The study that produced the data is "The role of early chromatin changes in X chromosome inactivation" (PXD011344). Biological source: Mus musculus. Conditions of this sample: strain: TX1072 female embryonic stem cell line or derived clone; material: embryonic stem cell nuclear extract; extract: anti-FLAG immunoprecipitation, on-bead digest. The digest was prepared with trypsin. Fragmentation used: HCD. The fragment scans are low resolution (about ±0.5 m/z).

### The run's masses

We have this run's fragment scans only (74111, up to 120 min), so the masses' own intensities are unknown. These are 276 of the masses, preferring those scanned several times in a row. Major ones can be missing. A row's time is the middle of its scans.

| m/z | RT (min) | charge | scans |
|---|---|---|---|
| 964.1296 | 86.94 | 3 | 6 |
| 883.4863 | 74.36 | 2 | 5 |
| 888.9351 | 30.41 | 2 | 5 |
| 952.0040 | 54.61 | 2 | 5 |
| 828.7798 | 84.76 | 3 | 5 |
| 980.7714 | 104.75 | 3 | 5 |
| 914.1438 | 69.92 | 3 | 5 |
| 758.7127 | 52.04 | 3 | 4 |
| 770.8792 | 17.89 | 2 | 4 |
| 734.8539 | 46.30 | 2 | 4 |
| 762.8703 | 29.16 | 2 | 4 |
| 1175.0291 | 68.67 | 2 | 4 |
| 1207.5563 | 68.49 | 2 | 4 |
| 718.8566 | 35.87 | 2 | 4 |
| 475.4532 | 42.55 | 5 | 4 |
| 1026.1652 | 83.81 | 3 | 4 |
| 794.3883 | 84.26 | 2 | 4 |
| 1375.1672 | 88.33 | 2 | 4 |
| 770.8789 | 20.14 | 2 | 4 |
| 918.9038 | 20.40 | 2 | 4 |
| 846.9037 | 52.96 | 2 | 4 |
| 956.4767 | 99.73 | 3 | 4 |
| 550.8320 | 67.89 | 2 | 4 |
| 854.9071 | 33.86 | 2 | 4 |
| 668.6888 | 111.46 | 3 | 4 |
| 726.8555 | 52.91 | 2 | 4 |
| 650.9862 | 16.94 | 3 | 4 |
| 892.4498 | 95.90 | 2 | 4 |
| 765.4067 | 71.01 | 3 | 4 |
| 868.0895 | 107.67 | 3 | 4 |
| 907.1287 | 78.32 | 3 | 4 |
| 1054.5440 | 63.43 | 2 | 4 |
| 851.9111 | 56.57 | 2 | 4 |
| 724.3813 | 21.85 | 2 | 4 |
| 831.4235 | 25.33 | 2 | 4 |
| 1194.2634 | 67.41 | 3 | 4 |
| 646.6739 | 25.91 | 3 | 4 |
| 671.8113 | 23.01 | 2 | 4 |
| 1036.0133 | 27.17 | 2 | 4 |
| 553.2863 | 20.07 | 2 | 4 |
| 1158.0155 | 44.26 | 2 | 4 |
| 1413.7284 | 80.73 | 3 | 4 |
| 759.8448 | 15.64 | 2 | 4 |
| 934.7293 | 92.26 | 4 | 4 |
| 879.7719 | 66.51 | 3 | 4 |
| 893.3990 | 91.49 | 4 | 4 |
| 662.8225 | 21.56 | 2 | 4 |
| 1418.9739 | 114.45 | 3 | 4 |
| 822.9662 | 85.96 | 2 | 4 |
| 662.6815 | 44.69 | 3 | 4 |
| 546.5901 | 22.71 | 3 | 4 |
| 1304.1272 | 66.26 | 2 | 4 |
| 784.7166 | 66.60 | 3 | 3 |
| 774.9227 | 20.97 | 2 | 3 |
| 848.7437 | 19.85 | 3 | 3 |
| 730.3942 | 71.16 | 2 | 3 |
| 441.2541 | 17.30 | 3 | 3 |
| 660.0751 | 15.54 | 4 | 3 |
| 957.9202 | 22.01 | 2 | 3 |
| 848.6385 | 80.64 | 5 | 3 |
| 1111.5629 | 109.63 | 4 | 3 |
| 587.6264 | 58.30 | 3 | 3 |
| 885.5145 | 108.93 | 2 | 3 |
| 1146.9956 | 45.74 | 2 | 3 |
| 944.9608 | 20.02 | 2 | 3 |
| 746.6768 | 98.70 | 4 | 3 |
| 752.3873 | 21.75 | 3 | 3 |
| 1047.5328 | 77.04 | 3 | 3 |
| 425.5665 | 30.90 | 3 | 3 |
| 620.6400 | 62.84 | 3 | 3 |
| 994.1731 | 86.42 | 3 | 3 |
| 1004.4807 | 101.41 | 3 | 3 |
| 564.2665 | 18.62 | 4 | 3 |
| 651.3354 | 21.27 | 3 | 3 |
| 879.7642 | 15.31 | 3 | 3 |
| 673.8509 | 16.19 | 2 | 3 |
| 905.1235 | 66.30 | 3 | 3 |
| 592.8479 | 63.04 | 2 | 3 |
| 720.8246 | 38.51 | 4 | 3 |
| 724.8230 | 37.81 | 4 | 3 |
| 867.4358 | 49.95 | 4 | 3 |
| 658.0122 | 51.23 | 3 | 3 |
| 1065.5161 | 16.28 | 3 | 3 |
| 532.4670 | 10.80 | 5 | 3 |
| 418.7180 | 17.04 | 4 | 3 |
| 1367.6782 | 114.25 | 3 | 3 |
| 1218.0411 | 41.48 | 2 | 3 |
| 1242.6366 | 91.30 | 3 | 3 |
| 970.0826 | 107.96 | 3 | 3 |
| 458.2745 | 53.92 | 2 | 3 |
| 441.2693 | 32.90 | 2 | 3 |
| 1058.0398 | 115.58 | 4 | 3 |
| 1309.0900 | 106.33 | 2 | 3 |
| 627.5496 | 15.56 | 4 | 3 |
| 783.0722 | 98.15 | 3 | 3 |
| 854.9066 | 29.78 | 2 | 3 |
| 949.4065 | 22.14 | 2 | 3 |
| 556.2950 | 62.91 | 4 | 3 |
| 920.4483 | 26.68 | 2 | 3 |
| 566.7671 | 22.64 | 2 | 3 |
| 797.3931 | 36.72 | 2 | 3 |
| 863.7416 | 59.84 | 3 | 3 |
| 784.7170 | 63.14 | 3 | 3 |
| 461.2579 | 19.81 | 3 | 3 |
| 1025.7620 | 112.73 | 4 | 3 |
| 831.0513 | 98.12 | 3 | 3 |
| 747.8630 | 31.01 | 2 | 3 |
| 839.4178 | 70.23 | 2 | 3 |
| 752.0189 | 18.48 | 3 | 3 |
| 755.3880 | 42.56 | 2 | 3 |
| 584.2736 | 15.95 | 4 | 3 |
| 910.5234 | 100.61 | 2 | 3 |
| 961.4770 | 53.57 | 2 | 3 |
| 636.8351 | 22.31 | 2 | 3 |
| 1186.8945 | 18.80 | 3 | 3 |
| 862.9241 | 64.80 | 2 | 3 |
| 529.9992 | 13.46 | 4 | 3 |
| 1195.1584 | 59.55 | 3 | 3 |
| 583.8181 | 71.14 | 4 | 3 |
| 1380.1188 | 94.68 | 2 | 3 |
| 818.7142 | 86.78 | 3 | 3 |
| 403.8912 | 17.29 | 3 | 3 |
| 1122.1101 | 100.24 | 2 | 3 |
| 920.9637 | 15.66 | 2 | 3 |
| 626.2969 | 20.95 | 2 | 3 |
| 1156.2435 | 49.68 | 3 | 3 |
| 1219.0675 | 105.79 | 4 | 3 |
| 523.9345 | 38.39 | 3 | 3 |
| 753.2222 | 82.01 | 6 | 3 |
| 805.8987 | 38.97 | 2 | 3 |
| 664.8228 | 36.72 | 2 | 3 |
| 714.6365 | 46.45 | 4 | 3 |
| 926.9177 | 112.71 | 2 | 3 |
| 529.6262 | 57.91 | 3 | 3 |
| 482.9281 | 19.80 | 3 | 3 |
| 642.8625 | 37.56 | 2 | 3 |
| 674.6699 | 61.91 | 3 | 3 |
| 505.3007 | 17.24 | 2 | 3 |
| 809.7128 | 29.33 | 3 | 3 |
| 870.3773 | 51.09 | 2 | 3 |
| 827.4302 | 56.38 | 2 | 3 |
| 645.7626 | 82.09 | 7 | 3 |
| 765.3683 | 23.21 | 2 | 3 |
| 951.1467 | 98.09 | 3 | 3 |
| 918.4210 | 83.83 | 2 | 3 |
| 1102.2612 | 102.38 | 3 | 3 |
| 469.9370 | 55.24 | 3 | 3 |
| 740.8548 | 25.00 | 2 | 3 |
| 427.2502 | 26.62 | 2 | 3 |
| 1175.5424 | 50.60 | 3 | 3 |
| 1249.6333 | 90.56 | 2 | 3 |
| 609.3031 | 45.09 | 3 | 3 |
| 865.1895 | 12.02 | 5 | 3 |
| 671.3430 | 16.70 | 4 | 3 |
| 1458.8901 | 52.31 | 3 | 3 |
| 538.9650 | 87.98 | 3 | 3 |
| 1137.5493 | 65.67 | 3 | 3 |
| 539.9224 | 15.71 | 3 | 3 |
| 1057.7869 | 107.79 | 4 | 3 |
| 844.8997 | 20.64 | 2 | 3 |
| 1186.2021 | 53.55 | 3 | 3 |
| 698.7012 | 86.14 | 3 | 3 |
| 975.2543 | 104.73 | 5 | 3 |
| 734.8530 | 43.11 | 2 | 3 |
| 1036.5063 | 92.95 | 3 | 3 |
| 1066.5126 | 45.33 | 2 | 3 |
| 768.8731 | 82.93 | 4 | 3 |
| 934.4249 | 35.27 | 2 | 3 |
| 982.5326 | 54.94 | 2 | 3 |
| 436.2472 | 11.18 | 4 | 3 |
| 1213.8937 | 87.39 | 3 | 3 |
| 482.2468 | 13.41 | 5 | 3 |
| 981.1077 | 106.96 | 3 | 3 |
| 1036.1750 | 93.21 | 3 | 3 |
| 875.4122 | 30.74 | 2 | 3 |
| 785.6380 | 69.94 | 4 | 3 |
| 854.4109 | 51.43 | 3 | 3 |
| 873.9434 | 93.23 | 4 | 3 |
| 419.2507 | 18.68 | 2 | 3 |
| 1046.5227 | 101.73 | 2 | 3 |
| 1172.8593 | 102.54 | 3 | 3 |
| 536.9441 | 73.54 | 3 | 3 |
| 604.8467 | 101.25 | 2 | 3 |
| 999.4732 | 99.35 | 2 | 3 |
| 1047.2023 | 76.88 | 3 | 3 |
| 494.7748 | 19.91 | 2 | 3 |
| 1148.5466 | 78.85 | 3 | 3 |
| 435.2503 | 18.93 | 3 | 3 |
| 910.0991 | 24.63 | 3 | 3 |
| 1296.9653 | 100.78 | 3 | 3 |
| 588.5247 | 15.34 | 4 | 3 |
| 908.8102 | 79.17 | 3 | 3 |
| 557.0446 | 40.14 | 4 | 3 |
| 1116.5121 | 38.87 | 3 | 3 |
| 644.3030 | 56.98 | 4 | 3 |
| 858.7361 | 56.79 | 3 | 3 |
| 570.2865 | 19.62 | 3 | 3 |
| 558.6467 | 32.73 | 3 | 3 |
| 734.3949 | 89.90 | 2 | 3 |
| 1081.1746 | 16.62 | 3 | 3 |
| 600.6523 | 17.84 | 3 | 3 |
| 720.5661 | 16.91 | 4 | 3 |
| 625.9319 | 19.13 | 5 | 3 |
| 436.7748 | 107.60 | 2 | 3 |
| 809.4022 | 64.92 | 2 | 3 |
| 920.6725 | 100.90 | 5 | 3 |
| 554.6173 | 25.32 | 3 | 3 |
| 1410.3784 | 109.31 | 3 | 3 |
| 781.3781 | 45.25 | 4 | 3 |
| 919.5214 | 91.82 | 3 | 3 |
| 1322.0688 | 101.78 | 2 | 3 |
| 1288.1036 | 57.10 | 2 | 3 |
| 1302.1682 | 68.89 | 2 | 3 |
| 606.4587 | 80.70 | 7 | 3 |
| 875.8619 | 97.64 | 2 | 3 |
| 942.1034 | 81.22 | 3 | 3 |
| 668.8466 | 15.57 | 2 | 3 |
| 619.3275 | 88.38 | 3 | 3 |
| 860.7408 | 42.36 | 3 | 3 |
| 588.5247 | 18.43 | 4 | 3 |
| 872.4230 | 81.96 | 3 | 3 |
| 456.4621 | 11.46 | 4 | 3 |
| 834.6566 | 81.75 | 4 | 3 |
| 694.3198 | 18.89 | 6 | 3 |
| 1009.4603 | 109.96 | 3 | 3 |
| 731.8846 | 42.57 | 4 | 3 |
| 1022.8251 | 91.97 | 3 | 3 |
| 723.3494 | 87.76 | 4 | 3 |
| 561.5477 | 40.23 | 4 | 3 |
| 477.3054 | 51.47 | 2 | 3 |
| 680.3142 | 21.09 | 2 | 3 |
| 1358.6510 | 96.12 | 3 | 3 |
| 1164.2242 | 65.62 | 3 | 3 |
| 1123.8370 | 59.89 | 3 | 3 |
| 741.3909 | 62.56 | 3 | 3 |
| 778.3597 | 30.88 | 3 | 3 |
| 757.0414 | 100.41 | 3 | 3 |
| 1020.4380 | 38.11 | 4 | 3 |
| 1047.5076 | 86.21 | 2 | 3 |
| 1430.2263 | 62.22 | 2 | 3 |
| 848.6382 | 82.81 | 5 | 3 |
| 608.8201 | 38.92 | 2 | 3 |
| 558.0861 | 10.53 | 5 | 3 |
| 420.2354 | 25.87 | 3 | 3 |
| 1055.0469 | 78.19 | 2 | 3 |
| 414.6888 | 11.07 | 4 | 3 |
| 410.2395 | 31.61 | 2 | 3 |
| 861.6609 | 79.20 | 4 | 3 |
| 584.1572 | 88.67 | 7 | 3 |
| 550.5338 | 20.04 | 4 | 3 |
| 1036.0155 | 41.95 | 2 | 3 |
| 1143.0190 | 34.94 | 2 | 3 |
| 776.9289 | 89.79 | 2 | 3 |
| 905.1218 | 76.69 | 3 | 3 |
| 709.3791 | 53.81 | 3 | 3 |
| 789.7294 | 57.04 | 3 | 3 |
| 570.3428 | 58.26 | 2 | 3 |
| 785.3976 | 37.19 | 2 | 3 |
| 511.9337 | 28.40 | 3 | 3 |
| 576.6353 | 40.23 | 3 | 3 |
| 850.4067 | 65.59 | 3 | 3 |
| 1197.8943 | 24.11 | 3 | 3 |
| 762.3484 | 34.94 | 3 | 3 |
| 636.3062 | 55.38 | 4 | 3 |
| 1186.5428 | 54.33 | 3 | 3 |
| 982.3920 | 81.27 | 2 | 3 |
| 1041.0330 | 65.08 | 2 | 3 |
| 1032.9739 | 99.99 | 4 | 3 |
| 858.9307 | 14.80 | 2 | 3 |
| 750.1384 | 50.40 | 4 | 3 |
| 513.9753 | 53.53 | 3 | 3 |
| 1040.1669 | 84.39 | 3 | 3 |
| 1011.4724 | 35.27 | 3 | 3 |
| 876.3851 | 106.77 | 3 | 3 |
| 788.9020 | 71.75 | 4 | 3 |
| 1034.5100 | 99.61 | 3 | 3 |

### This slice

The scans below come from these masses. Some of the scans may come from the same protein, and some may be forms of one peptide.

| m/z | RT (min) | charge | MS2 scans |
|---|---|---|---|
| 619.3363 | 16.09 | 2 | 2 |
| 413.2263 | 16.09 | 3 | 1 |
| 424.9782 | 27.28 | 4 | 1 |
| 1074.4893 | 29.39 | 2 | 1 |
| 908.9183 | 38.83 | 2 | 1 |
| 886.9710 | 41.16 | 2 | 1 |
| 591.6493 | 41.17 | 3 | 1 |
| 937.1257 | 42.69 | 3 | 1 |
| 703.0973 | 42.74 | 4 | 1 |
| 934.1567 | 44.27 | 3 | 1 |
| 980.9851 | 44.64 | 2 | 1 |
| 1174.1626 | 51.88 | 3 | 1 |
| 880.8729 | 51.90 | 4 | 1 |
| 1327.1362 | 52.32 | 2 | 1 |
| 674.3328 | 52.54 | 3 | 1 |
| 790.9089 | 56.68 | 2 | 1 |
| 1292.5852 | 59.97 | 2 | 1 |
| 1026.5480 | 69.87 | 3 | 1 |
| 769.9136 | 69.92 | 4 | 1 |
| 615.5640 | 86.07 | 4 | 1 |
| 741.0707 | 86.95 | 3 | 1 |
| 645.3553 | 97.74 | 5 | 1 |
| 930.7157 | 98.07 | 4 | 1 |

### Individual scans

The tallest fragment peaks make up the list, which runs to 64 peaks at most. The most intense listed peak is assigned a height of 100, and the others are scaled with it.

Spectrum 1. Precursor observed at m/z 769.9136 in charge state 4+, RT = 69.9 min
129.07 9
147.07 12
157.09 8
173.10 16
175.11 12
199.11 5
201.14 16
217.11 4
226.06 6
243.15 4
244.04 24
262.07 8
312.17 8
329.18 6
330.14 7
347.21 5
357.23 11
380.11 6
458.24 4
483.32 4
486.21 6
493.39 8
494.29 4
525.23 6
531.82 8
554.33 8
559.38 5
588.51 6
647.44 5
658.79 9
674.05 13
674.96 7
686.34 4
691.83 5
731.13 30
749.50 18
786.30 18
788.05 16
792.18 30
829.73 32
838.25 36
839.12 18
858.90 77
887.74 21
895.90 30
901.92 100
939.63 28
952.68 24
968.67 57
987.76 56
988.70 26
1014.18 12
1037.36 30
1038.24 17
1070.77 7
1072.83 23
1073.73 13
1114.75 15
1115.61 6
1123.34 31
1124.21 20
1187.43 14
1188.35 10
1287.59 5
Fragment matches: 525.23 = y4 | 483.32 = y7²⁺ +FHR | 531.82 = y8²⁺ +P | 588.51 = y9²⁺ +I | 674.05 = y11²⁺ +GN | 731.13 = y12²⁺ +N | 838.25 = y14²⁺ +TL | 887.74 = y15²⁺ +V | 987.76 = y17²⁺ +AE | 658.79 = y17³⁺ | 1037.36 = y18²⁺ +V | 691.83 = y18³⁺ | 1072.83 = y19²⁺ +A | 1123.34 = y20²⁺ +T | 749.50 = y20³⁺ | 1187.43 = y21²⁺ +Q | 792.18 = y21³⁺ | 829.73 = y22³⁺ +L | 1287.59 = y23²⁺ +S | 858.90 = y23³⁺ | 901.92 = y24³⁺ +E | 262.07 = b3 +SSS | 244.04 = b3-H2O | 357.23 = b4-H2O | 486.21 = b5-H2O | 686.34 = b7-H2O | 147.07 = a2 | 347.21 = a4 | 157.09 = b2-H2O or y1-H2O | 175.11 = y1 or b2 | 968.67 = y26³⁺ or b27³⁺
Peptide matches:
#1 SSSLESLQTAVAEVTLNGNIPFHRPRPR 0.99
Protein: Partitioning defective 3 homolog (Pard3, Q99NH2)

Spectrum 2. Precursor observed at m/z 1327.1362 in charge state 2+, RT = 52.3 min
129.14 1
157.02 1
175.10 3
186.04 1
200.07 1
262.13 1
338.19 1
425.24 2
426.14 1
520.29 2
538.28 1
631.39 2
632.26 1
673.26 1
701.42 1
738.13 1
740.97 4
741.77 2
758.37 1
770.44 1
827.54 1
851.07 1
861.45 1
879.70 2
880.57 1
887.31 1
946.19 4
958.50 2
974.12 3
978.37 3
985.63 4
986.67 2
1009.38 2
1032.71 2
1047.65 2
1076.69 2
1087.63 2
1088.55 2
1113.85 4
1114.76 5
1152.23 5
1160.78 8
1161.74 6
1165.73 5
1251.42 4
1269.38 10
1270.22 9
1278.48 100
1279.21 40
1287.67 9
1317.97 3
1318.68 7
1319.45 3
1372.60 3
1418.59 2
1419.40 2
Fragment matches: 175.10 = y1 +R | 985.63 = y9 | 958.50 = b9 | 1372.60 = b13 | 1278.48 = prec-H3PO4²⁺ | 1317.97 = prec-H2O²⁺ | 986.67 = y9 iso1
Peptide matches:
#1 ISHSLYSGIEGLDES[Phospho]PTRNAALSR 0.90
Protein: Partitioning defective 3 homolog (Pard3, Q99NH2)

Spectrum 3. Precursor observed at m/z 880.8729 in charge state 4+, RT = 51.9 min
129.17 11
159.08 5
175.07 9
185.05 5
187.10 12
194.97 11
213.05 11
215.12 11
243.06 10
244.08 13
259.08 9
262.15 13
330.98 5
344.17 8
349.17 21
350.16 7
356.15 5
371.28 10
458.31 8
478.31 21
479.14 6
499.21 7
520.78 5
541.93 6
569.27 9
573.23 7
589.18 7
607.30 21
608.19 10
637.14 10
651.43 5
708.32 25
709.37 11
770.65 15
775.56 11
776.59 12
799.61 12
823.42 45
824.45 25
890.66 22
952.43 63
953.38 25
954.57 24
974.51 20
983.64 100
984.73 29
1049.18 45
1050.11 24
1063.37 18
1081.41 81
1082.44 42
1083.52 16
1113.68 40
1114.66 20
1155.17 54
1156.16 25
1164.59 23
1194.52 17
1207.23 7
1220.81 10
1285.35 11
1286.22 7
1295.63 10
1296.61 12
Fragment matches: 262.15 = y2 +SR | 349.17 = y3 +S | 478.31 = y4 +E | 607.30 = y5 +E | 708.32 = y6 +T | 823.42 = y7 +D | 952.43 = y8 +E | 1081.41 = y9 +E | 1194.52 = y10 +L | 1295.63 = y11 +T | 371.28 = b4 | 499.21 = b5 +K | 775.56 = b14²⁺ | 890.66 = b16²⁺ +DD | 637.14 = b17³⁺ +E | 983.64 = b18²⁺ +G | 1049.18 = b19²⁺ +M | 1113.68 = b20²⁺ +E | 776.59 = b21³⁺ +T | 1220.81 = b22²⁺ +L | 1285.35 = b23²⁺ +E | 244.08 = y2-H2O | 589.18 = y5-H2O | 1063.37 = y9-H2O | 569.27 = b6-NH3 | 1155.17 = b21-H2O²⁺ | 175.07 = y1 or y3²⁺ | 974.51 = b9-H2O or b18-H2O²⁺ | 350.16 = y3 iso1 | 479.14 = y4 iso1 | 608.19 = y5 iso1 | 709.37 = y6 iso1 | 824.45 = y7 iso1 | 953.38 = y8 iso1 | 1082.44 = y9 iso1
Peptide matches:
#1 AAIDKSYDKPMVDDDDEGMETLEEDTEESSR 0.99
Protein: Partitioning defective 3 homolog (Pard3, Q99NH2)

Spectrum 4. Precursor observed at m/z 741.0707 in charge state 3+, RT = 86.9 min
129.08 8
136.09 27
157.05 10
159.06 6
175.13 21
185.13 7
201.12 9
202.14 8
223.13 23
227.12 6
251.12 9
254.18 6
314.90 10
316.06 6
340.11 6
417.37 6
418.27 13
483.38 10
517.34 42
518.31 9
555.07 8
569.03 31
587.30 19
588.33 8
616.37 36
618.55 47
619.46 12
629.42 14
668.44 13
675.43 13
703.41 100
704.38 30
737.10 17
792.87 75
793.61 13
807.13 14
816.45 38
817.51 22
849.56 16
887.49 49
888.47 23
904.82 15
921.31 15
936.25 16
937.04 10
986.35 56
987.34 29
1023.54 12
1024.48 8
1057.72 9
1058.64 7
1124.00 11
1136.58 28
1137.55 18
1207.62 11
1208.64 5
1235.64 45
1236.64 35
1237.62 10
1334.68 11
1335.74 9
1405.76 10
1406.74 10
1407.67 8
Fragment matches: 175.13 = y1 +R | 418.27 = y3 +QD | 517.34 = y4 +V | 616.37 = y5 +V | 703.41 = y6 +S | 816.45 = y7 +L | 887.49 = y8 +A | 904.82 = y16²⁺ | 986.35 = y17²⁺ +Y | 251.12 = b2 +SY | 1023.54 = b8 | 1136.58 = b9 +L | 569.03 = b9²⁺ | 1235.64 = b10 +V | 618.55 = b10²⁺ | 1334.68 = b11 +V | 1405.76 = b12 +A | 157.05 = y1-H2O | 223.13 = a2 | 136.09 = Y immonium | 518.31 = y4 iso1 | 704.38 = y6 iso1 | 817.51 = y7 iso1 | 888.47 = y8 iso1 | 1024.48 = b8 iso1 | 1137.55 = b9 iso1 | 1236.64 = b10 iso1 | 1335.74 = b11 iso1
Peptide matches:
#1 SYYNLRPELVVALSVVQDR 0.99
Protein: Growth/differentiation factor 3 (Gdf3, Q07104)

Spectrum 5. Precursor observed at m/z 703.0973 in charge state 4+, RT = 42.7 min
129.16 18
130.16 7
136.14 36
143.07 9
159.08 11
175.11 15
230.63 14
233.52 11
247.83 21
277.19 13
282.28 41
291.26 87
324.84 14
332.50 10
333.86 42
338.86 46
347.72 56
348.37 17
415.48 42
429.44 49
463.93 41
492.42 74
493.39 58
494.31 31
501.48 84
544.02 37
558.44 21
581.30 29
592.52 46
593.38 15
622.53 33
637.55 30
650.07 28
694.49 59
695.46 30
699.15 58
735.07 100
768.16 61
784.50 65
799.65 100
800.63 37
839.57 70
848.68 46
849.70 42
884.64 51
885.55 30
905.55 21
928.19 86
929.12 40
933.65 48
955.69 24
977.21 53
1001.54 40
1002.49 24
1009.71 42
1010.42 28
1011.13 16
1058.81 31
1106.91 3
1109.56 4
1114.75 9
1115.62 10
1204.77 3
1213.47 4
Fragment matches: 175.11 = y1 +R | 848.68 = y15²⁺ | 933.65 = y17²⁺ +GI | 977.21 = y18²⁺ +S | 1058.81 = y19²⁺ +Y | 247.83 = b4²⁺ | 581.30 = b5 +S | 291.26 = b5²⁺ | 694.49 = b6 +L | 347.72 = b6²⁺ | 429.44 = b7²⁺ +Y | 1001.54 = b9 +SG | 501.48 = b9²⁺ | 622.53 = b11²⁺ +IE | 650.07 = y12-H3PO4²⁺ | 735.07 = y14-H3PO4²⁺ | 884.64 = y17-H3PO4²⁺ | 928.19 = y18-H3PO4²⁺ | 1009.71 = y19-H3PO4²⁺ | 1106.91 = y20-NH3²⁺ | 1109.56 = y21-H3PO4²⁺ | 129.16 = a1 | 1114.75 = b10 or y20²⁺ | 136.14 = Y immonium | 695.46 = b6 iso1 | 1002.49 = b9 iso1
Peptide matches:
#1 RISHSLYSGIEGLDES[Phospho]PTRNAALSR 0.90
#2 RISHSLYSGIEGLDESPTRNAALS[Phospho]R 0.05
The site of the modification is ambiguous.
Protein: Partitioning defective 3 homolog (Pard3, Q99NH2)

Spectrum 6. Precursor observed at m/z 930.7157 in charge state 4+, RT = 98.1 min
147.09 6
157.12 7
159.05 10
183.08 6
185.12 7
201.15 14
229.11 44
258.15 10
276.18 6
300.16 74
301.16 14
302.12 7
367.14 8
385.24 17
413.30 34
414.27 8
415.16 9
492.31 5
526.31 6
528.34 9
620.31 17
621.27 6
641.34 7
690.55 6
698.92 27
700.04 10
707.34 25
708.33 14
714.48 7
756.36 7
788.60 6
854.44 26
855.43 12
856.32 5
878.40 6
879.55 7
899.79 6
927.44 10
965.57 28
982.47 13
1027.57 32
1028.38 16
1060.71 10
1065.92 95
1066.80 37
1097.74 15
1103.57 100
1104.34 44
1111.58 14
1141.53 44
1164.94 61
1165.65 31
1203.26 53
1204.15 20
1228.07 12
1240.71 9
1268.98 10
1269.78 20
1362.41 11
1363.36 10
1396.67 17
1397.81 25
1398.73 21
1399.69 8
Fragment matches: 147.09 = y1 +K | 276.18 = y2 +E | 492.31 = y4 +CL | 620.31 = y6 +GA | 707.34 = y7 +S | 854.44 = y8 +F | 982.47 = y9 +Q | 1111.58 = y10 +E | 1396.67 = y13 +PGM | 698.92 = y13²⁺ | 1268.98 = y24²⁺ | 879.55 = y25³⁺ +V | 1362.41 = y26²⁺ +S | 1397.81 = y27²⁺ +A | 1065.92 = y30³⁺ +DWV | 1103.57 = y31³⁺ +L | 1164.94 = y33³⁺ +AL | 1203.26 = y34³⁺ +D | 229.11 = b2 +ID | 300.16 = b3 +A | 413.30 = b4 +L | 526.31 = b5 +L | 641.34 = b6 +D | 258.15 = y2-H2O | 1165.65 = b11-H2O | 201.15 = a2 | 385.24 = a4 | 1240.71 = y23²⁺ or b12 | 159.05 = W immonium | 414.27 = b4 iso1 | 621.27 = y6 iso1 | 708.33 = y7 iso1 | 855.43 = y8 iso1
Peptide matches:
#1 IDALLDWVASVGSSERKPQASLPGMEQFSGACLEK 0.99
Protein: Actin cross-linking family 7 (Macf1, B1ARU4)

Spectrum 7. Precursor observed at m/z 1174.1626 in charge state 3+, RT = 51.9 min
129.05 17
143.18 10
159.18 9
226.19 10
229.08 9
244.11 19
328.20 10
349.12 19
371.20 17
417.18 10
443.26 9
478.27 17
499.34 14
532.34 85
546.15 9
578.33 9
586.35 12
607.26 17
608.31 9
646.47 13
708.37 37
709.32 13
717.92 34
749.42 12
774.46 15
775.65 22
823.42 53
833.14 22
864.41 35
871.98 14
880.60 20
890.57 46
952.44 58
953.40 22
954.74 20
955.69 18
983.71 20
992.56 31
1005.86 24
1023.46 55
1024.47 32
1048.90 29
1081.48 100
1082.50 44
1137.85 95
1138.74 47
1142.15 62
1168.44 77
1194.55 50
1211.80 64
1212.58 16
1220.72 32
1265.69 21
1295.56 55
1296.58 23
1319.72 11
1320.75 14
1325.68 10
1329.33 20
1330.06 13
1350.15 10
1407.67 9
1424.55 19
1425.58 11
Same neutral mass as scan 3, in a different charge state and at about the same time. Recurring here: that scan's y4, y5, y6, y7, y8, y9, y10 and y11.
Fragment matches: 349.12 = y3 +SSR | 478.27 = y4 +E | 607.26 = y5 +E | 708.37 = y6 +T | 823.42 = y7 +D | 952.44 = y8 +E | 1081.48 = y9 +E | 1194.55 = y10 +L | 1295.56 = y11 +T | 1424.55 = y12 +E | 1329.33 = y23²⁺ | 143.18 = b2 +AA | 371.20 = b4 +ID | 499.34 = b5 +K | 586.35 = b6 +S | 749.42 = b7 +Y | 864.41 = b8 +D | 992.56 = b9 +K | 1319.72 = b12 +PMV | 717.92 = b13²⁺ +D | 775.65 = b14²⁺ +D | 833.14 = b15²⁺ +D | 890.57 = b16²⁺ +D | 983.71 = b18²⁺ +EG | 1048.90 = b19²⁺ +M | 244.11 = y2-H2O | 1142.15 = y20-H2O²⁺ | 1211.80 = b22-H2O²⁺ | 1220.72 = b22²⁺ or b11 | 1168.44 = prec-H2O³⁺ | 608.31 = y5 iso1 | 709.32 = y6 iso1 | 953.40 = y8 iso1 | 1082.50 = y9 iso1 | 1296.58 = y11 iso1 | 1425.58 = y12 iso1
Peptide matches:
#1 AAIDKSYDKPMVDDDDEGMETLEEDTEESSR 0.99
Protein: Partitioning defective 3 homolog (Pard3, Q99NH2)

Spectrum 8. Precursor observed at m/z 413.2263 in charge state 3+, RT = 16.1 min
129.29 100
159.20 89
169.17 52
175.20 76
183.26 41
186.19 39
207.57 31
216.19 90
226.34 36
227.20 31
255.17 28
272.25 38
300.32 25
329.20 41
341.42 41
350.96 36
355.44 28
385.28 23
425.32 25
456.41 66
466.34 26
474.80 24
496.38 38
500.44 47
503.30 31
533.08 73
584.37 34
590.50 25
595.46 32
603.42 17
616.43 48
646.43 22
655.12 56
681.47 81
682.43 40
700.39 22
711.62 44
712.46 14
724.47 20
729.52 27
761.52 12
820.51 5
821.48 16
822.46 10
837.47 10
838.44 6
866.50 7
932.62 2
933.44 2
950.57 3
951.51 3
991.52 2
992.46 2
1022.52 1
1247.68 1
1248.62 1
Fragment matches: 175.20 = y1 +R | 272.25 = y2 +P | 385.28 = y3 +L | 456.41 = y4 +A | 584.37 = y5 +Q | 681.47 = y6 +P | 341.42 = y6²⁺ | 866.50 = y8 +NA | 255.17 = y2-NH3 | 169.17 = b2-H2O | 474.80 = b10-H2O²⁺ | 159.20 = a2 | 682.43 = y6 iso1
Peptide matches:
#1 SVANNAPQALPR 0.99
Protein: Partitioning defective 3 homolog (Pard3, Q99NH2)

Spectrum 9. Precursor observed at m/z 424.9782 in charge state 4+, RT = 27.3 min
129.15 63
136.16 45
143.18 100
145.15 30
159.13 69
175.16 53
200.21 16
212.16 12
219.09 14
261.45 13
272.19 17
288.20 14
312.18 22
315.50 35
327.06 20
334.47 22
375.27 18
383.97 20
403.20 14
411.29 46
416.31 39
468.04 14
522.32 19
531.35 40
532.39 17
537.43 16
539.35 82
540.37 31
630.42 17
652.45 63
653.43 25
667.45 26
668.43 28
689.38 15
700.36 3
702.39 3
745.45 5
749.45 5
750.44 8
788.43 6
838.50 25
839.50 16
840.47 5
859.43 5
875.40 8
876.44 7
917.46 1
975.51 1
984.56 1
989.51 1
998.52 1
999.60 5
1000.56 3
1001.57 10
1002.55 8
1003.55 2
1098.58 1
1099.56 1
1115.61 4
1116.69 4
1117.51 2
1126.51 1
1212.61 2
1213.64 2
Fragment matches: 175.16 = y1 +R | 312.18 = y2 +H | 411.29 = y3 +V | 539.35 = y4 +Q | 652.45 = y5 +I | 327.06 = y5²⁺ | 838.50 = y6 +W | 1001.57 = y7 +Y | 1115.61 = y8 +N | 1212.61 = y9 +P | 859.43 = b8 | 522.32 = y4-NH3 | 143.18 = a2 | 668.43 = a7 | 136.16 = Y immonium | 159.13 = W immonium | 540.37 = y4 iso1 | 653.43 = y5 iso1 | 839.50 = y6 iso1 | 1002.55 = y7 iso1 | 1116.69 = y8 iso1
Peptide matches:
#1 AVAKDPNYWIQVHR 0.99
Protein: Partitioning defective 3 homolog (Pard3, Q99NH2)

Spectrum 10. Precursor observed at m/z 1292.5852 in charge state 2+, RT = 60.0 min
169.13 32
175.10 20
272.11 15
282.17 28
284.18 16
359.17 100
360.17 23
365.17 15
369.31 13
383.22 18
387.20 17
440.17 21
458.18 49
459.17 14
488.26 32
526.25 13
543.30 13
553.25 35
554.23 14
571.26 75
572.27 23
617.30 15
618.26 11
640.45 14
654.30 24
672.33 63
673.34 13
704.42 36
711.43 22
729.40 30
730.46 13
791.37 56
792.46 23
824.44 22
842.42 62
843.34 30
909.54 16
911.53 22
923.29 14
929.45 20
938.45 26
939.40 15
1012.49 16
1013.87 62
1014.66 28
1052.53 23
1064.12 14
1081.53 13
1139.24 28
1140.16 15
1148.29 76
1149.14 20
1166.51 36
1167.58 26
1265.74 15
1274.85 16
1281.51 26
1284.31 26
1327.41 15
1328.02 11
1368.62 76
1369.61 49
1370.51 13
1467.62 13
Fragment matches: 359.17 = y3 +PSR | 488.26 = y4 +E | 617.30 = y5 +E | 704.42 = y6 +S | 791.37 = y7 +S | 938.45 = y8 +F | 1052.53 = y9 +N | 1166.51 = y10 +N | 1281.51 = y11 +D | 1368.62 = y12 +S | 1467.62 = y13 +V | 1064.12 = y20²⁺ | 1148.29 = y22²⁺ +PA | 387.20 = b4 | 458.18 = b5 +A | 571.26 = b6 +L | 672.33 = b7 +T | 729.40 = b8 +G | 842.42 = b9 +L | 929.45 = b10 +S | 1139.24 = y22-H2O²⁺ | 272.11 = b3-H2O | 440.17 = b5-H2O | 553.25 = b6-H2O | 654.30 = b7-H2O | 711.43 = b8-H2O | 824.44 = b9-H2O | 911.53 = b10-H2O | 1012.49 = b11-H2O | 543.30 = a6 | 175.10 = b2 or y1 | 360.17 = y3 iso1 | 459.17 = b5 iso1 | 554.23 = b6-H2O iso1 | 572.27 = b6 iso1 | 673.34 = b7 iso1 | 730.46 = b8 iso1 | 792.46 = y7 iso1 | 843.34 = b9 iso1 | 939.40 = y8 iso1 | 1167.58 = y10 iso1 | 1369.61 = y12 iso1
Peptide matches:
#1 SSDPALTGLSTSVSDNNFSSEEPSR 0.99
Protein: Partitioning defective 3 homolog (Pard3, Q99NH2)

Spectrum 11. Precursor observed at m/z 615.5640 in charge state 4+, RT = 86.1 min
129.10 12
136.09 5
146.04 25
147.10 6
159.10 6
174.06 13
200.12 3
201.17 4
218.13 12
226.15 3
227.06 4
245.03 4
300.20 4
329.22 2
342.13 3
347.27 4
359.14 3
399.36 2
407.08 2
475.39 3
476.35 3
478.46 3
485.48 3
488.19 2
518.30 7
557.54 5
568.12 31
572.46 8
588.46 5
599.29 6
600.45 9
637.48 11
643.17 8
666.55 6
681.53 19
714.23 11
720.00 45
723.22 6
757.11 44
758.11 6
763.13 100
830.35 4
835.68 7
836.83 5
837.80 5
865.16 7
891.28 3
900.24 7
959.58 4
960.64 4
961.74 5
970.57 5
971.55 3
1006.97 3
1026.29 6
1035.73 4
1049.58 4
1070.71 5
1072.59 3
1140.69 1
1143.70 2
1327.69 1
Fragment matches: none
Peptide matches: unassigned

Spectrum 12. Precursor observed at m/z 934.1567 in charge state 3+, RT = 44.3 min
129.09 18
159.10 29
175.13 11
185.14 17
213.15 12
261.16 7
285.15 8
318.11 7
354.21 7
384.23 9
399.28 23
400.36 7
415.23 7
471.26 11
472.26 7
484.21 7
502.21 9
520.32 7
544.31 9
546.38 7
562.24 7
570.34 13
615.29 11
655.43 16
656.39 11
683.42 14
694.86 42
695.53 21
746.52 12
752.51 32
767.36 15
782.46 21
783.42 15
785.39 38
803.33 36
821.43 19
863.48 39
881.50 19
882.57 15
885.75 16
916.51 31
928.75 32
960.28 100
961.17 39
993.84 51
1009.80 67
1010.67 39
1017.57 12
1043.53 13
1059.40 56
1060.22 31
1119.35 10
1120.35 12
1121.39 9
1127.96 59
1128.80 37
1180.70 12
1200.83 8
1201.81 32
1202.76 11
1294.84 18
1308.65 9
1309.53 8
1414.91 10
Fragment matches: 1017.57 = y8 | 1180.70 = y9 +Y | 1308.65 = y10 +Q | 960.28 = y16²⁺ | 1009.80 = y17²⁺ +V | 1059.40 = y18²⁺ +V | 1127.96 = y19²⁺ +H | 752.51 = y19³⁺ | 1201.81 = y20²⁺ +F | 1294.84 = y21²⁺ +W | 213.15 = b2 +VI | 399.28 = b3 +W | 546.38 = b4 +F | 683.42 = b5 +H | 782.46 = b6 +V | 881.50 = b7 +V | 885.75 = b22³⁺ | 129.09 = y1-H2O | 415.23 = y3-NH3 | 185.14 = a2 | 863.48 = y21³⁺ or b7-H2O | 159.10 = W immonium | 400.36 = b3 iso1 | 1309.53 = y10 iso1
Peptide matches:
#1 VIWFHVVPAAN[Deamidated]KEQYEQLSQREK 0.55
#2 VIWFHVVPAANKEQYEQLSQREK at M+1 0.20
#3 VIWFHVVPAANKEQ[Deamidated]YEQLSQREK 0.15
Deamidation and a 13C precursor both add about 1 Da.
Protein: Partitioning defective 3 homolog (Pard3, Q99NH2)

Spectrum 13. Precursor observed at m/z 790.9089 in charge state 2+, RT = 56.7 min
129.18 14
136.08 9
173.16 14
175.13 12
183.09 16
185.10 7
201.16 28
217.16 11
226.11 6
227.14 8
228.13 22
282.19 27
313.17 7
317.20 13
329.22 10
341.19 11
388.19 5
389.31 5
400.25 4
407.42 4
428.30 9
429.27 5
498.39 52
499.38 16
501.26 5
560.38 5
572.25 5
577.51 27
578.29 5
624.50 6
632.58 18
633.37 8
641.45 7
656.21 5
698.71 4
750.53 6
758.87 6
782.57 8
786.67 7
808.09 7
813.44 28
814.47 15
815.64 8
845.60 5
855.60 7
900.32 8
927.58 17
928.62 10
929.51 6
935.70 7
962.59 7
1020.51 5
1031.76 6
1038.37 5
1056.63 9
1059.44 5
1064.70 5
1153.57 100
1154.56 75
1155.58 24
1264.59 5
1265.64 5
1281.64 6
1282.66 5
Fragment matches: 175.13 = y1 +R | 498.39 = y4 +PLL | 813.44 = y7 +PCD | 407.42 = y7²⁺ | 927.58 = y8 +N | 1056.63 = y9 +E | 1153.57 = y10 +P | 577.51 = y10²⁺ | 1281.64 = y11 +Q | 641.45 = y11²⁺ | 201.16 = b2 +VT | 428.30 = b4 +VQ | 1264.59 = y11-NH3 | 632.58 = y11-H2O²⁺ | 183.09 = b2-H2O | 282.19 = b3-H2O | 750.53 = b7-H2O | 173.16 = a2 | 400.25 = a4 | 499.38 = y4 iso1 | 814.47 = y7 iso1 | 928.62 = y8 iso1 | 1154.56 = y10 iso1 | 1282.66 = y11 iso1
Peptide matches:
#1 VTVQPENPCDPLLR 0.99
Protein: a variant or close relative of Growth/differentiation factor 3 (Gdf3, Q07104)

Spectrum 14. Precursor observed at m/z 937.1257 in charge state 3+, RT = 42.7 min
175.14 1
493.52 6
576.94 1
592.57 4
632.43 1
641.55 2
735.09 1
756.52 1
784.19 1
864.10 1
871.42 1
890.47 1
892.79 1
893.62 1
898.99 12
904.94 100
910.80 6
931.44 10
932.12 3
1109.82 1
Fragment matches: 493.52 = y9²⁺ | 592.57 = y11-H3PO4²⁺ | 931.44 = prec-H2O³⁺
Peptide matches:
#1 RISHSLYSGIEGLDES[Phospho]PTRNAALSR 0.75
Protein: Partitioning defective 3 homolog (Pard3, Q99NH2), if the peptide is right

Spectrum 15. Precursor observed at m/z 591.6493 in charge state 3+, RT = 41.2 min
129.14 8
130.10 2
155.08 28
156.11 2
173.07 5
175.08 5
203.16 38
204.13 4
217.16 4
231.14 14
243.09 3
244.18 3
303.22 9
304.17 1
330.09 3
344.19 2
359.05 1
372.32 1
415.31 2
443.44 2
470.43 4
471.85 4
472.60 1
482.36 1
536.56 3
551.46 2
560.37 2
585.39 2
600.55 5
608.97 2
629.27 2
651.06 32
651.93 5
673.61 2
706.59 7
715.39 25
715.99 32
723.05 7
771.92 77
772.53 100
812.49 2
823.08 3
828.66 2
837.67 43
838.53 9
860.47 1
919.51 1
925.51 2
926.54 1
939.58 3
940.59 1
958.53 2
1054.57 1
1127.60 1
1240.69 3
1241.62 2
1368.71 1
Fragment matches: 175.08 = y1 +R | 303.22 = y2 +Q | 560.37 = y4 +QE | 471.85 = y7²⁺ +LLR | 536.56 = y8²⁺ +E | 600.55 = y9²⁺ +Q | 651.06 = y10²⁺ +T | 715.39 = y11²⁺ +E | 771.92 = y12²⁺ +L | 837.67 = y13²⁺ +M | 231.14 = b2 +VM | 344.19 = b3 +L | 706.59 = y11-H2O²⁺ | 203.16 = a2
Peptide matches:
#1 VMLETQELLRQEQR 0.99
Protein: Partitioning defective 3 homolog (Pard3, Q99NH2)

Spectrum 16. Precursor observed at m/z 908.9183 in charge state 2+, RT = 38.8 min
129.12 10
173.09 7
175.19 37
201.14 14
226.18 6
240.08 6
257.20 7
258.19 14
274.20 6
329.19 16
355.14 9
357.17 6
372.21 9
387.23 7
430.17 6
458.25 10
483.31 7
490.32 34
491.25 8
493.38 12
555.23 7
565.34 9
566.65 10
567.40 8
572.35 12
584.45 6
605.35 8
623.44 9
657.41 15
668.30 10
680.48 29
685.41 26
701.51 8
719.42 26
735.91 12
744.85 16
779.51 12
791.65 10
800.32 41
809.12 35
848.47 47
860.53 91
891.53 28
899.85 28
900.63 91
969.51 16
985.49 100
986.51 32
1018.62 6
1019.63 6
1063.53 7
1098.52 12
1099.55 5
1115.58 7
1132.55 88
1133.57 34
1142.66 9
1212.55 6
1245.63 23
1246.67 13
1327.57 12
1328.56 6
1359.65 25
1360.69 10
Fragment matches: 175.19 = y1 +R | 274.20 = y2 +V | 387.23 = y3 +I | 490.32 = y4 +C | 605.35 = y5 +D | 719.42 = y6 +N | 848.47 = y7 +E | 985.49 = y8 +H | 493.38 = y8²⁺ | 1132.55 = y9 +F | 1245.63 = y10 +L | 623.44 = y10²⁺ | 1359.65 = y11 +N | 680.48 = y11²⁺ | 744.85 = y12²⁺ +E | 809.12 = y13²⁺ +Q | 201.14 = b2 +AE | 329.19 = b3 +Q | 458.25 = b4 +E | 572.35 = b5 +N | 685.41 = b6 +L | 969.51 = b8 +FH | 1098.52 = b9 +E | 1212.55 = b10 +N | 1327.57 = b11 +D | 257.20 = y2-NH3 | 1115.58 = y9-NH3 | 735.91 = y12-H2O²⁺ | 555.23 = b5-NH3 | 668.30 = b6-NH3 | 173.09 = a2 | 430.17 = a4 | 657.41 = a6 | 899.85 = prec-H2O²⁺ | 491.25 = y4 iso1 | 986.51 = y8 iso1 | 1099.55 = b9 iso1 | 1133.57 = y9 iso1 | 1246.67 = y10 iso1 | 1328.56 = b11 iso1 | 1360.69 = y11 iso1
Peptide matches:
#1 AEQENLFHENDCIVR 0.99
Protein: Partitioning defective 3 homolog (Pard3, Q99NH2)

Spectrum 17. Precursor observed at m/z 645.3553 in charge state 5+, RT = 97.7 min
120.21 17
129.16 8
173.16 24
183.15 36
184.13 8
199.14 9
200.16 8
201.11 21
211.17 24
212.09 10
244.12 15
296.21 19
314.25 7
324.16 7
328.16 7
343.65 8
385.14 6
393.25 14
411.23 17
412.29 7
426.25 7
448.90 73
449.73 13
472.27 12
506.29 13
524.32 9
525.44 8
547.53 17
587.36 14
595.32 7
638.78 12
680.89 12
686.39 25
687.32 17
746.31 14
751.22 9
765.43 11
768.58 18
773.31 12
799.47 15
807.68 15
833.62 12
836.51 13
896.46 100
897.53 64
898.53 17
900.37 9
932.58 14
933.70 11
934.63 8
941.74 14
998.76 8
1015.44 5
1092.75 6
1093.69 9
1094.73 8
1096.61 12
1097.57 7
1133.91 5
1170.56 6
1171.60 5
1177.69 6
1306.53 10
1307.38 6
Fragment matches: none
Peptide matches: unassigned

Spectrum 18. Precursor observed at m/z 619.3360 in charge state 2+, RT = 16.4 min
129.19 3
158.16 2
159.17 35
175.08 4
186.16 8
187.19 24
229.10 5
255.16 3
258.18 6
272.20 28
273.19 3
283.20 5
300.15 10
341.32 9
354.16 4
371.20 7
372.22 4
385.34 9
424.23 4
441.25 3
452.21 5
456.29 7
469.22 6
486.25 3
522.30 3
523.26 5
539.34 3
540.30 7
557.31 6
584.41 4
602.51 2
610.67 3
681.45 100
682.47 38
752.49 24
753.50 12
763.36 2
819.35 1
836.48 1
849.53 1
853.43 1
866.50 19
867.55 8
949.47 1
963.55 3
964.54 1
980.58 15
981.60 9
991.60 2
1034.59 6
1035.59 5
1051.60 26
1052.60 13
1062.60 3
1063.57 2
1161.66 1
Same neutral mass as scan 8, at another charge and at about the same time. Shared peaks include that scan's y1, y2, y3, y4, y5, y6, y6²⁺ and y8.
Fragment matches: 175.08 = y1 +R | 272.20 = y2 +P | 385.34 = y3 +L | 456.29 = y4 +A | 584.41 = y5 +Q | 681.45 = y6 +P | 341.32 = y6²⁺ | 752.49 = y7 +A | 866.50 = y8 +N | 980.58 = y9 +N | 1051.60 = y10 +A | 187.19 = b2 +SV | 258.18 = b3 +A | 372.22 = b4 +N | 486.25 = b5 +N | 557.31 = b6 +A | 853.43 = b9 +PQA | 1063.57 = b11 +LP | 158.16 = y1-NH3 | 255.16 = y2-NH3 | 849.53 = y8-NH3 | 963.55 = y9-NH3 | 1034.59 = y10-NH3 | 354.16 = b4-H2O | 469.22 = b5-NH3 | 539.34 = b6-H2O | 540.30 = b6-NH3 | 836.48 = b9-NH3 | 949.47 = b10-NH3 | 159.17 = a2 | 682.47 = y6 iso1 | 753.50 = y7 iso1 | 867.55 = y8 iso1 | 964.54 = y9-NH3 iso1 | 981.60 = y9 iso1 | 1052.60 = y10 iso1
Peptide matches:
#1 SVANNAPQALPR 0.99
Protein: Partitioning defective 3 homolog (Pard3, Q99NH2)

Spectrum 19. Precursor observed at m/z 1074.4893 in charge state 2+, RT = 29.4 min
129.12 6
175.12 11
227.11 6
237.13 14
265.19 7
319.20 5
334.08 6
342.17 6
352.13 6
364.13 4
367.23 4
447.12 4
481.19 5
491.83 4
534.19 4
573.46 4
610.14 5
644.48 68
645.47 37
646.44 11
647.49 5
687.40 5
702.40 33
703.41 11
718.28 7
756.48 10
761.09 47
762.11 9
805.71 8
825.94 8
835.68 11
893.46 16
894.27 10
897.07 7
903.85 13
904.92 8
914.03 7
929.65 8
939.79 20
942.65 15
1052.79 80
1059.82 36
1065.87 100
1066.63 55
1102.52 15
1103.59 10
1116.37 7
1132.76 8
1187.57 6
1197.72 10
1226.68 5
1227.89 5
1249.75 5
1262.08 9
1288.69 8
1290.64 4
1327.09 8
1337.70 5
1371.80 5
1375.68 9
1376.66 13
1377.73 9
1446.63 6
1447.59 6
Fragment matches: 175.12 = y1 +R | 319.20 = y3 +SG | 447.12 = y4 +Q | 534.19 = y5 +S | 702.40 = y7 +PA | 761.09 = y14²⁺ | 942.65 = y17²⁺ +SFE | 265.19 = b2 +TY | 352.13 = b3 +S | 756.48 = b6 +FEQ | 1116.37 = b9 +SWS | 1290.64 = b11 +SS | 1446.63 = b12 +R | 1102.52 = y11-NH3 | 1288.69 = y12-NH3 | 644.48 = y12-H2O²⁺ | 1375.68 = y13-NH3 | 334.08 = b3-H2O | 481.19 = b4-H2O | 610.14 = b5-H2O | 237.13 = a2 | 1065.87 = prec-H2O²⁺ | 703.41 = y7 iso1 | 1103.59 = y11-NH3 iso1 | 1447.59 = b12 iso1
Peptide matches:
#1 TYSFEQSWSSSRPASQSGR 0.99
Protein: Partitioning defective 3 homolog (Pard3, Q99NH2)

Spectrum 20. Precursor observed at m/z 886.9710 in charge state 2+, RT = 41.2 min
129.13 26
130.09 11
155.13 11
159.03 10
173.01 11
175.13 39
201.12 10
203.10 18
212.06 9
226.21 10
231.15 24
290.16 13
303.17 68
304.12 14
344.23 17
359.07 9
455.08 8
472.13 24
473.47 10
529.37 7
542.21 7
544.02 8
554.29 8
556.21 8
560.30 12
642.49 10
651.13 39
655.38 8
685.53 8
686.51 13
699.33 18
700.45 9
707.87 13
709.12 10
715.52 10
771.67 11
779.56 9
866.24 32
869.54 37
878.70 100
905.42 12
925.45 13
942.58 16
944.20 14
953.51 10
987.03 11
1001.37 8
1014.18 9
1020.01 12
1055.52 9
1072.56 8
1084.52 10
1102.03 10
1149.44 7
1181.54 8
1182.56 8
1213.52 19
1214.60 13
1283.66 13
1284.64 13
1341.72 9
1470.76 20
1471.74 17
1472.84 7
Same neutral mass as scan 15, in a different charge state and at about the same time. The peaks in common include that scan's b2, b3, y1, y2, y4, y10²⁺ and y11²⁺.
Fragment matches: 175.13 = y1 +R | 303.17 = y2 +Q | 560.30 = y4 +QE | 942.58 = y7 +LLR | 651.13 = y10²⁺ +TQE | 715.52 = y11²⁺ +E | 231.15 = b2 +VM | 344.23 = b3 +L | 1213.52 = b10 | 1341.72 = b11 +Q | 1470.76 = b12 +E | 542.21 = y4-H2O | 699.33 = y5-NH3 | 1283.66 = y10-NH3 | 556.21 = b5-H2O | 203.10 = a2 | 700.45 = y5-NH3 iso1 | 1214.60 = b10 iso1 | 1284.64 = y10-NH3 iso1 | 1471.74 = b12 iso1
Peptide matches:
#1 VMLETQELLRQEQR 0.99
Protein: Partitioning defective 3 homolog (Pard3, Q99NH2)

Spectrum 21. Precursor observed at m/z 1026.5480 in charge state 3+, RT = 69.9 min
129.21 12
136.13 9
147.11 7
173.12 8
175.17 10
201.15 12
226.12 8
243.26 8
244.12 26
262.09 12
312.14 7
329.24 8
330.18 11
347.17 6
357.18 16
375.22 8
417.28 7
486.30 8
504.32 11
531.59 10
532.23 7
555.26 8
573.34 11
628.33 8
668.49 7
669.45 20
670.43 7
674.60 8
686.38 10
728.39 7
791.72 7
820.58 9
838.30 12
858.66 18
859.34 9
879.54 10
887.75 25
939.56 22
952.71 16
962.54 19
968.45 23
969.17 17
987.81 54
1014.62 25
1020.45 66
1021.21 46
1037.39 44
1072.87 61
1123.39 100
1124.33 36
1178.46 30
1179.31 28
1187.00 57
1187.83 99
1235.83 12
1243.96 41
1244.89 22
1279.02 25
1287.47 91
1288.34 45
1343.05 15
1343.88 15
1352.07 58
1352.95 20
Fragment matches: 532.23 = y8²⁺ | 674.60 = y11²⁺ +GNI | 838.30 = y14²⁺ +TLN | 952.71 = y16²⁺ +EV | 987.81 = y17²⁺ +A | 1037.39 = y18²⁺ +V | 1072.87 = y19²⁺ +A | 1123.39 = y20²⁺ +T | 1187.83 = y21²⁺ +Q | 1243.96 = y22²⁺ +L | 1287.47 = y23²⁺ +S | 1352.07 = y24²⁺ +E | 939.56 = y25³⁺ +L | 262.09 = b3 +SSS | 375.22 = b4 +L | 504.32 = b5 +E | 244.12 = b3-H2O | 357.18 = b4-H2O | 486.30 = b5-H2O | 573.34 = b6-H2O | 147.11 = a2 | 347.17 = a4 | 175.17 = y1 or b2 | 686.38 = b7-H2O or y18-H2O³⁺ | 1020.45 = prec-H2O³⁺
Peptide matches:
#1 SSSLESLQTAVAEVTLNGNIPFHR[Deamidated]PRPR 0.45
#2 SSSLESLQTAVAEVTLNGNIPFHRPR[Deamidated]PR 0.40
The site of the modification is ambiguous.
Protein: Partitioning defective 3 homolog (Pard3, Q99NH2)

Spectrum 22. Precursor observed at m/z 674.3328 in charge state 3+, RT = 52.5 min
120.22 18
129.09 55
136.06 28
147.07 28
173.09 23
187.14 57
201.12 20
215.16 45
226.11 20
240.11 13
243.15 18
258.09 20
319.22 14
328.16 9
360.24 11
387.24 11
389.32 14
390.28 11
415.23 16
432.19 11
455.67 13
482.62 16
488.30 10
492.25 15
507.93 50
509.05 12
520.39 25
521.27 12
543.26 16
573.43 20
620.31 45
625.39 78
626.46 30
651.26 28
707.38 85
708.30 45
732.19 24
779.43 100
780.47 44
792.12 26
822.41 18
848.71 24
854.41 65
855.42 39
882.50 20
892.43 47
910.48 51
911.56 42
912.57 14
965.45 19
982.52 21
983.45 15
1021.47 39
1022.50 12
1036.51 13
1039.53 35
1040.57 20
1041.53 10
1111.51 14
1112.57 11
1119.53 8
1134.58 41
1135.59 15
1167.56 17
Relative to scan 6, this peptide measures about 1698.86 Da lighter. The peaks in common include scan 6's y1, y4, y6, y7, y8, y9 and y10.
Fragment matches: 147.07 = y1 +K | 389.32 = y3 +LE | 492.25 = y4 +C | 620.31 = y6 +GA | 707.38 = y7 +S | 854.41 = y8 +F | 982.52 = y9 +Q | 1111.51 = y10 +E | 226.11 = b2 +KP | 625.39 = b6 | 779.43 = b8 +PG | 910.48 = b9 +M | 455.67 = b9²⁺ | 1039.53 = b10 +E | 520.39 = b10²⁺ | 1167.56 = b11 +Q | 129.09 = y1-H2O | 965.45 = y9-NH3 | 892.43 = b9-H2O | 1021.47 = b10-H2O | 120.22 = F immonium | 626.46 = b6 iso1 | 708.30 = y7 iso1 | 780.47 = b8 iso1 | 855.42 = y8 iso1 | 983.45 = y9 iso1 | 1022.50 = b10-H2O iso1 | 1040.57 = b10 iso1 | 1112.57 = y10 iso1
Peptide matches:
#1 KPQASLPGMEQFSGACLEK 0.99
Protein: Actin cross-linking family 7 (Macf1, B1ARU4)

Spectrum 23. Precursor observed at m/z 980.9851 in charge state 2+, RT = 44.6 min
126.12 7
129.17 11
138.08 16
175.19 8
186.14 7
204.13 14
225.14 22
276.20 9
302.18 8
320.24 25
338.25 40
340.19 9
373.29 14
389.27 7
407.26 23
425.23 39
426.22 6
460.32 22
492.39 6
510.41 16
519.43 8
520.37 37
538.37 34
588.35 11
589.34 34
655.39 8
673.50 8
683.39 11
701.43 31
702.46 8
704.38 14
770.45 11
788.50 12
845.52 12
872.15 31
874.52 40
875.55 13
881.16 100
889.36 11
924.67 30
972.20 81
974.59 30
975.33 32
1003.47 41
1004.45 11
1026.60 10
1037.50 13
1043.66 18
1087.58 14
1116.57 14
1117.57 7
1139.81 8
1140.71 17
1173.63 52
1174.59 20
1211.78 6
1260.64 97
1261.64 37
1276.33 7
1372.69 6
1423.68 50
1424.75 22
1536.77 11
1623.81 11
Fragment matches: 175.19 = y1 +R | 276.20 = y2 +T | 373.29 = y3 +P | 460.32 = y4 +S | 589.34 = y5 +E | 704.38 = y6 +D | 874.52 = y8 +GL | 1003.47 = y9 +E | 1116.57 = y10 +I | 1173.63 = y11 +G | 1260.64 = y12 +S | 1423.68 = y13 +Y | 1536.77 = y14 +L | 1623.81 = y15 +S | 881.16 = y16²⁺ +H | 924.67 = y17²⁺ +S | 338.25 = b3 +ISH | 425.23 = b4 +S | 538.37 = b5 +L | 701.43 = b6 +Y | 788.50 = b7 +S | 845.52 = b8 +G | 1087.58 = b10 +IE | 1372.69 = b13 +GLD | 872.15 = y16-H2O²⁺ | 320.24 = b3-H2O | 407.26 = b4-H2O | 520.37 = b5-H2O | 683.39 = b6-H2O | 770.45 = b7-H2O | 510.41 = a5 | 673.50 = a6 | 972.20 = prec-H2O²⁺ | 426.22 = b4 iso1 | 702.46 = b6 iso1 | 875.55 = y8 iso1 | 1004.45 = y9 iso1 | 1117.57 = y10 iso1 | 1174.59 = y11 iso1 | 1261.64 = y12 iso1 | 1424.75 = y13 iso1
Peptide matches:
#1 ISHSLYSGIEGLDESPTR 0.99
Protein: Partitioning defective 3 homolog (Pard3, Q99NH2)

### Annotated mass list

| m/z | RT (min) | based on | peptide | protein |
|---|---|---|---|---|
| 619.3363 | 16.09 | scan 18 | SVANNAPQALPR | Pard3 |
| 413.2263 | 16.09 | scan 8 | SVANNAPQALPR | Pard3 |
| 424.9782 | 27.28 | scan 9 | AVAKDPNYWIQVHR | Pard3 |
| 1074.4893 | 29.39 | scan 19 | TYSFEQSWSSSRPASQSGR | Pard3 |
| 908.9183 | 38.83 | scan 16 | AEQENLFHENDCIVR | Pard3 |
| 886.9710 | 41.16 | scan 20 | VMLETQELLRQEQR | Pard3 |
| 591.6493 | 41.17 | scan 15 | VMLETQELLRQEQR | Pard3 |
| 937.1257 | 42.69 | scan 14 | RISHSLYSGIEGLDES[Phospho]PTRNAALSR (uncertain) | Pard3, if the peptide is right |
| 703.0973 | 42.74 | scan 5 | RISHSLYSGIEGLDES[Phospho]PTRNAALSR (site uncertain) | Pard3 |
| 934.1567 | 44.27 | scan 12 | VIWFHVVPAAN[Deamidated]KEQYEQLSQREK (uncertain) | Pard3 |
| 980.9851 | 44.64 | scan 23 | ISHSLYSGIEGLDESPTR | Pard3 |
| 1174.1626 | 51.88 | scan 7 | AAIDKSYDKPMVDDDDEGMETLEEDTEESSR | Pard3 |
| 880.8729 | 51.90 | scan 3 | AAIDKSYDKPMVDDDDEGMETLEEDTEESSR | Pard3 |
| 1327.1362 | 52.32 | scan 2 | ISHSLYSGIEGLDES[Phospho]PTRNAALSR | Pard3 |
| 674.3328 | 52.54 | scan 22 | KPQASLPGMEQFSGACLEK | Macf1 |
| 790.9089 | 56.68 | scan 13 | VTVQPENPCDPLLR | a variant or close relative of Gdf3 |
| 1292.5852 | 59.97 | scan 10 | SSDPALTGLSTSVSDNNFSSEEPSR | Pard3 |
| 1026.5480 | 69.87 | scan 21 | SSSLESLQTAVAEVTLNGNIPFHR[Deamidated]PRPR (site uncertain) | Pard3 |
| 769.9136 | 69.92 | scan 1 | SSSLESLQTAVAEVTLNGNIPFHRPRPR | Pard3 |
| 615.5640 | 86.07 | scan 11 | unknown | - |
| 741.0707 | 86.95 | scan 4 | SYYNLRPELVVALSVVQDR | Gdf3 |
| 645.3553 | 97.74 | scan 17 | unknown | - |
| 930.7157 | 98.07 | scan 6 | IDALLDWVASVGSSERKPQASLPGMEQFSGACLEK | Macf1 |

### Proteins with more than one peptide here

- Scans 1, 2, 3, 5, 7, 8, 9, 10, 12, 15, 16, 18, 19, 20, 21 and 23: 12 peptides of Partitioning defective 3 homolog (Pard3, Q99NH2). These scans cover residues 37-50, 143-167, 312-326, 352-374, 393-404, 713-737, 883-910, 923-953, 1170-1188 and 1273-1286 of its 1333 residues. Scan 14 may belong here too.
- Scans 4 and 13: 2 peptides of Growth/differentiation factor 3 (Gdf3, Q07104) or of its close relatives.
- Scans 6 and 22: 2 peptides of Actin cross-linking family 7 (Macf1, B1ARU4). These scans cover residues 3712-3746 of its 7355 residues.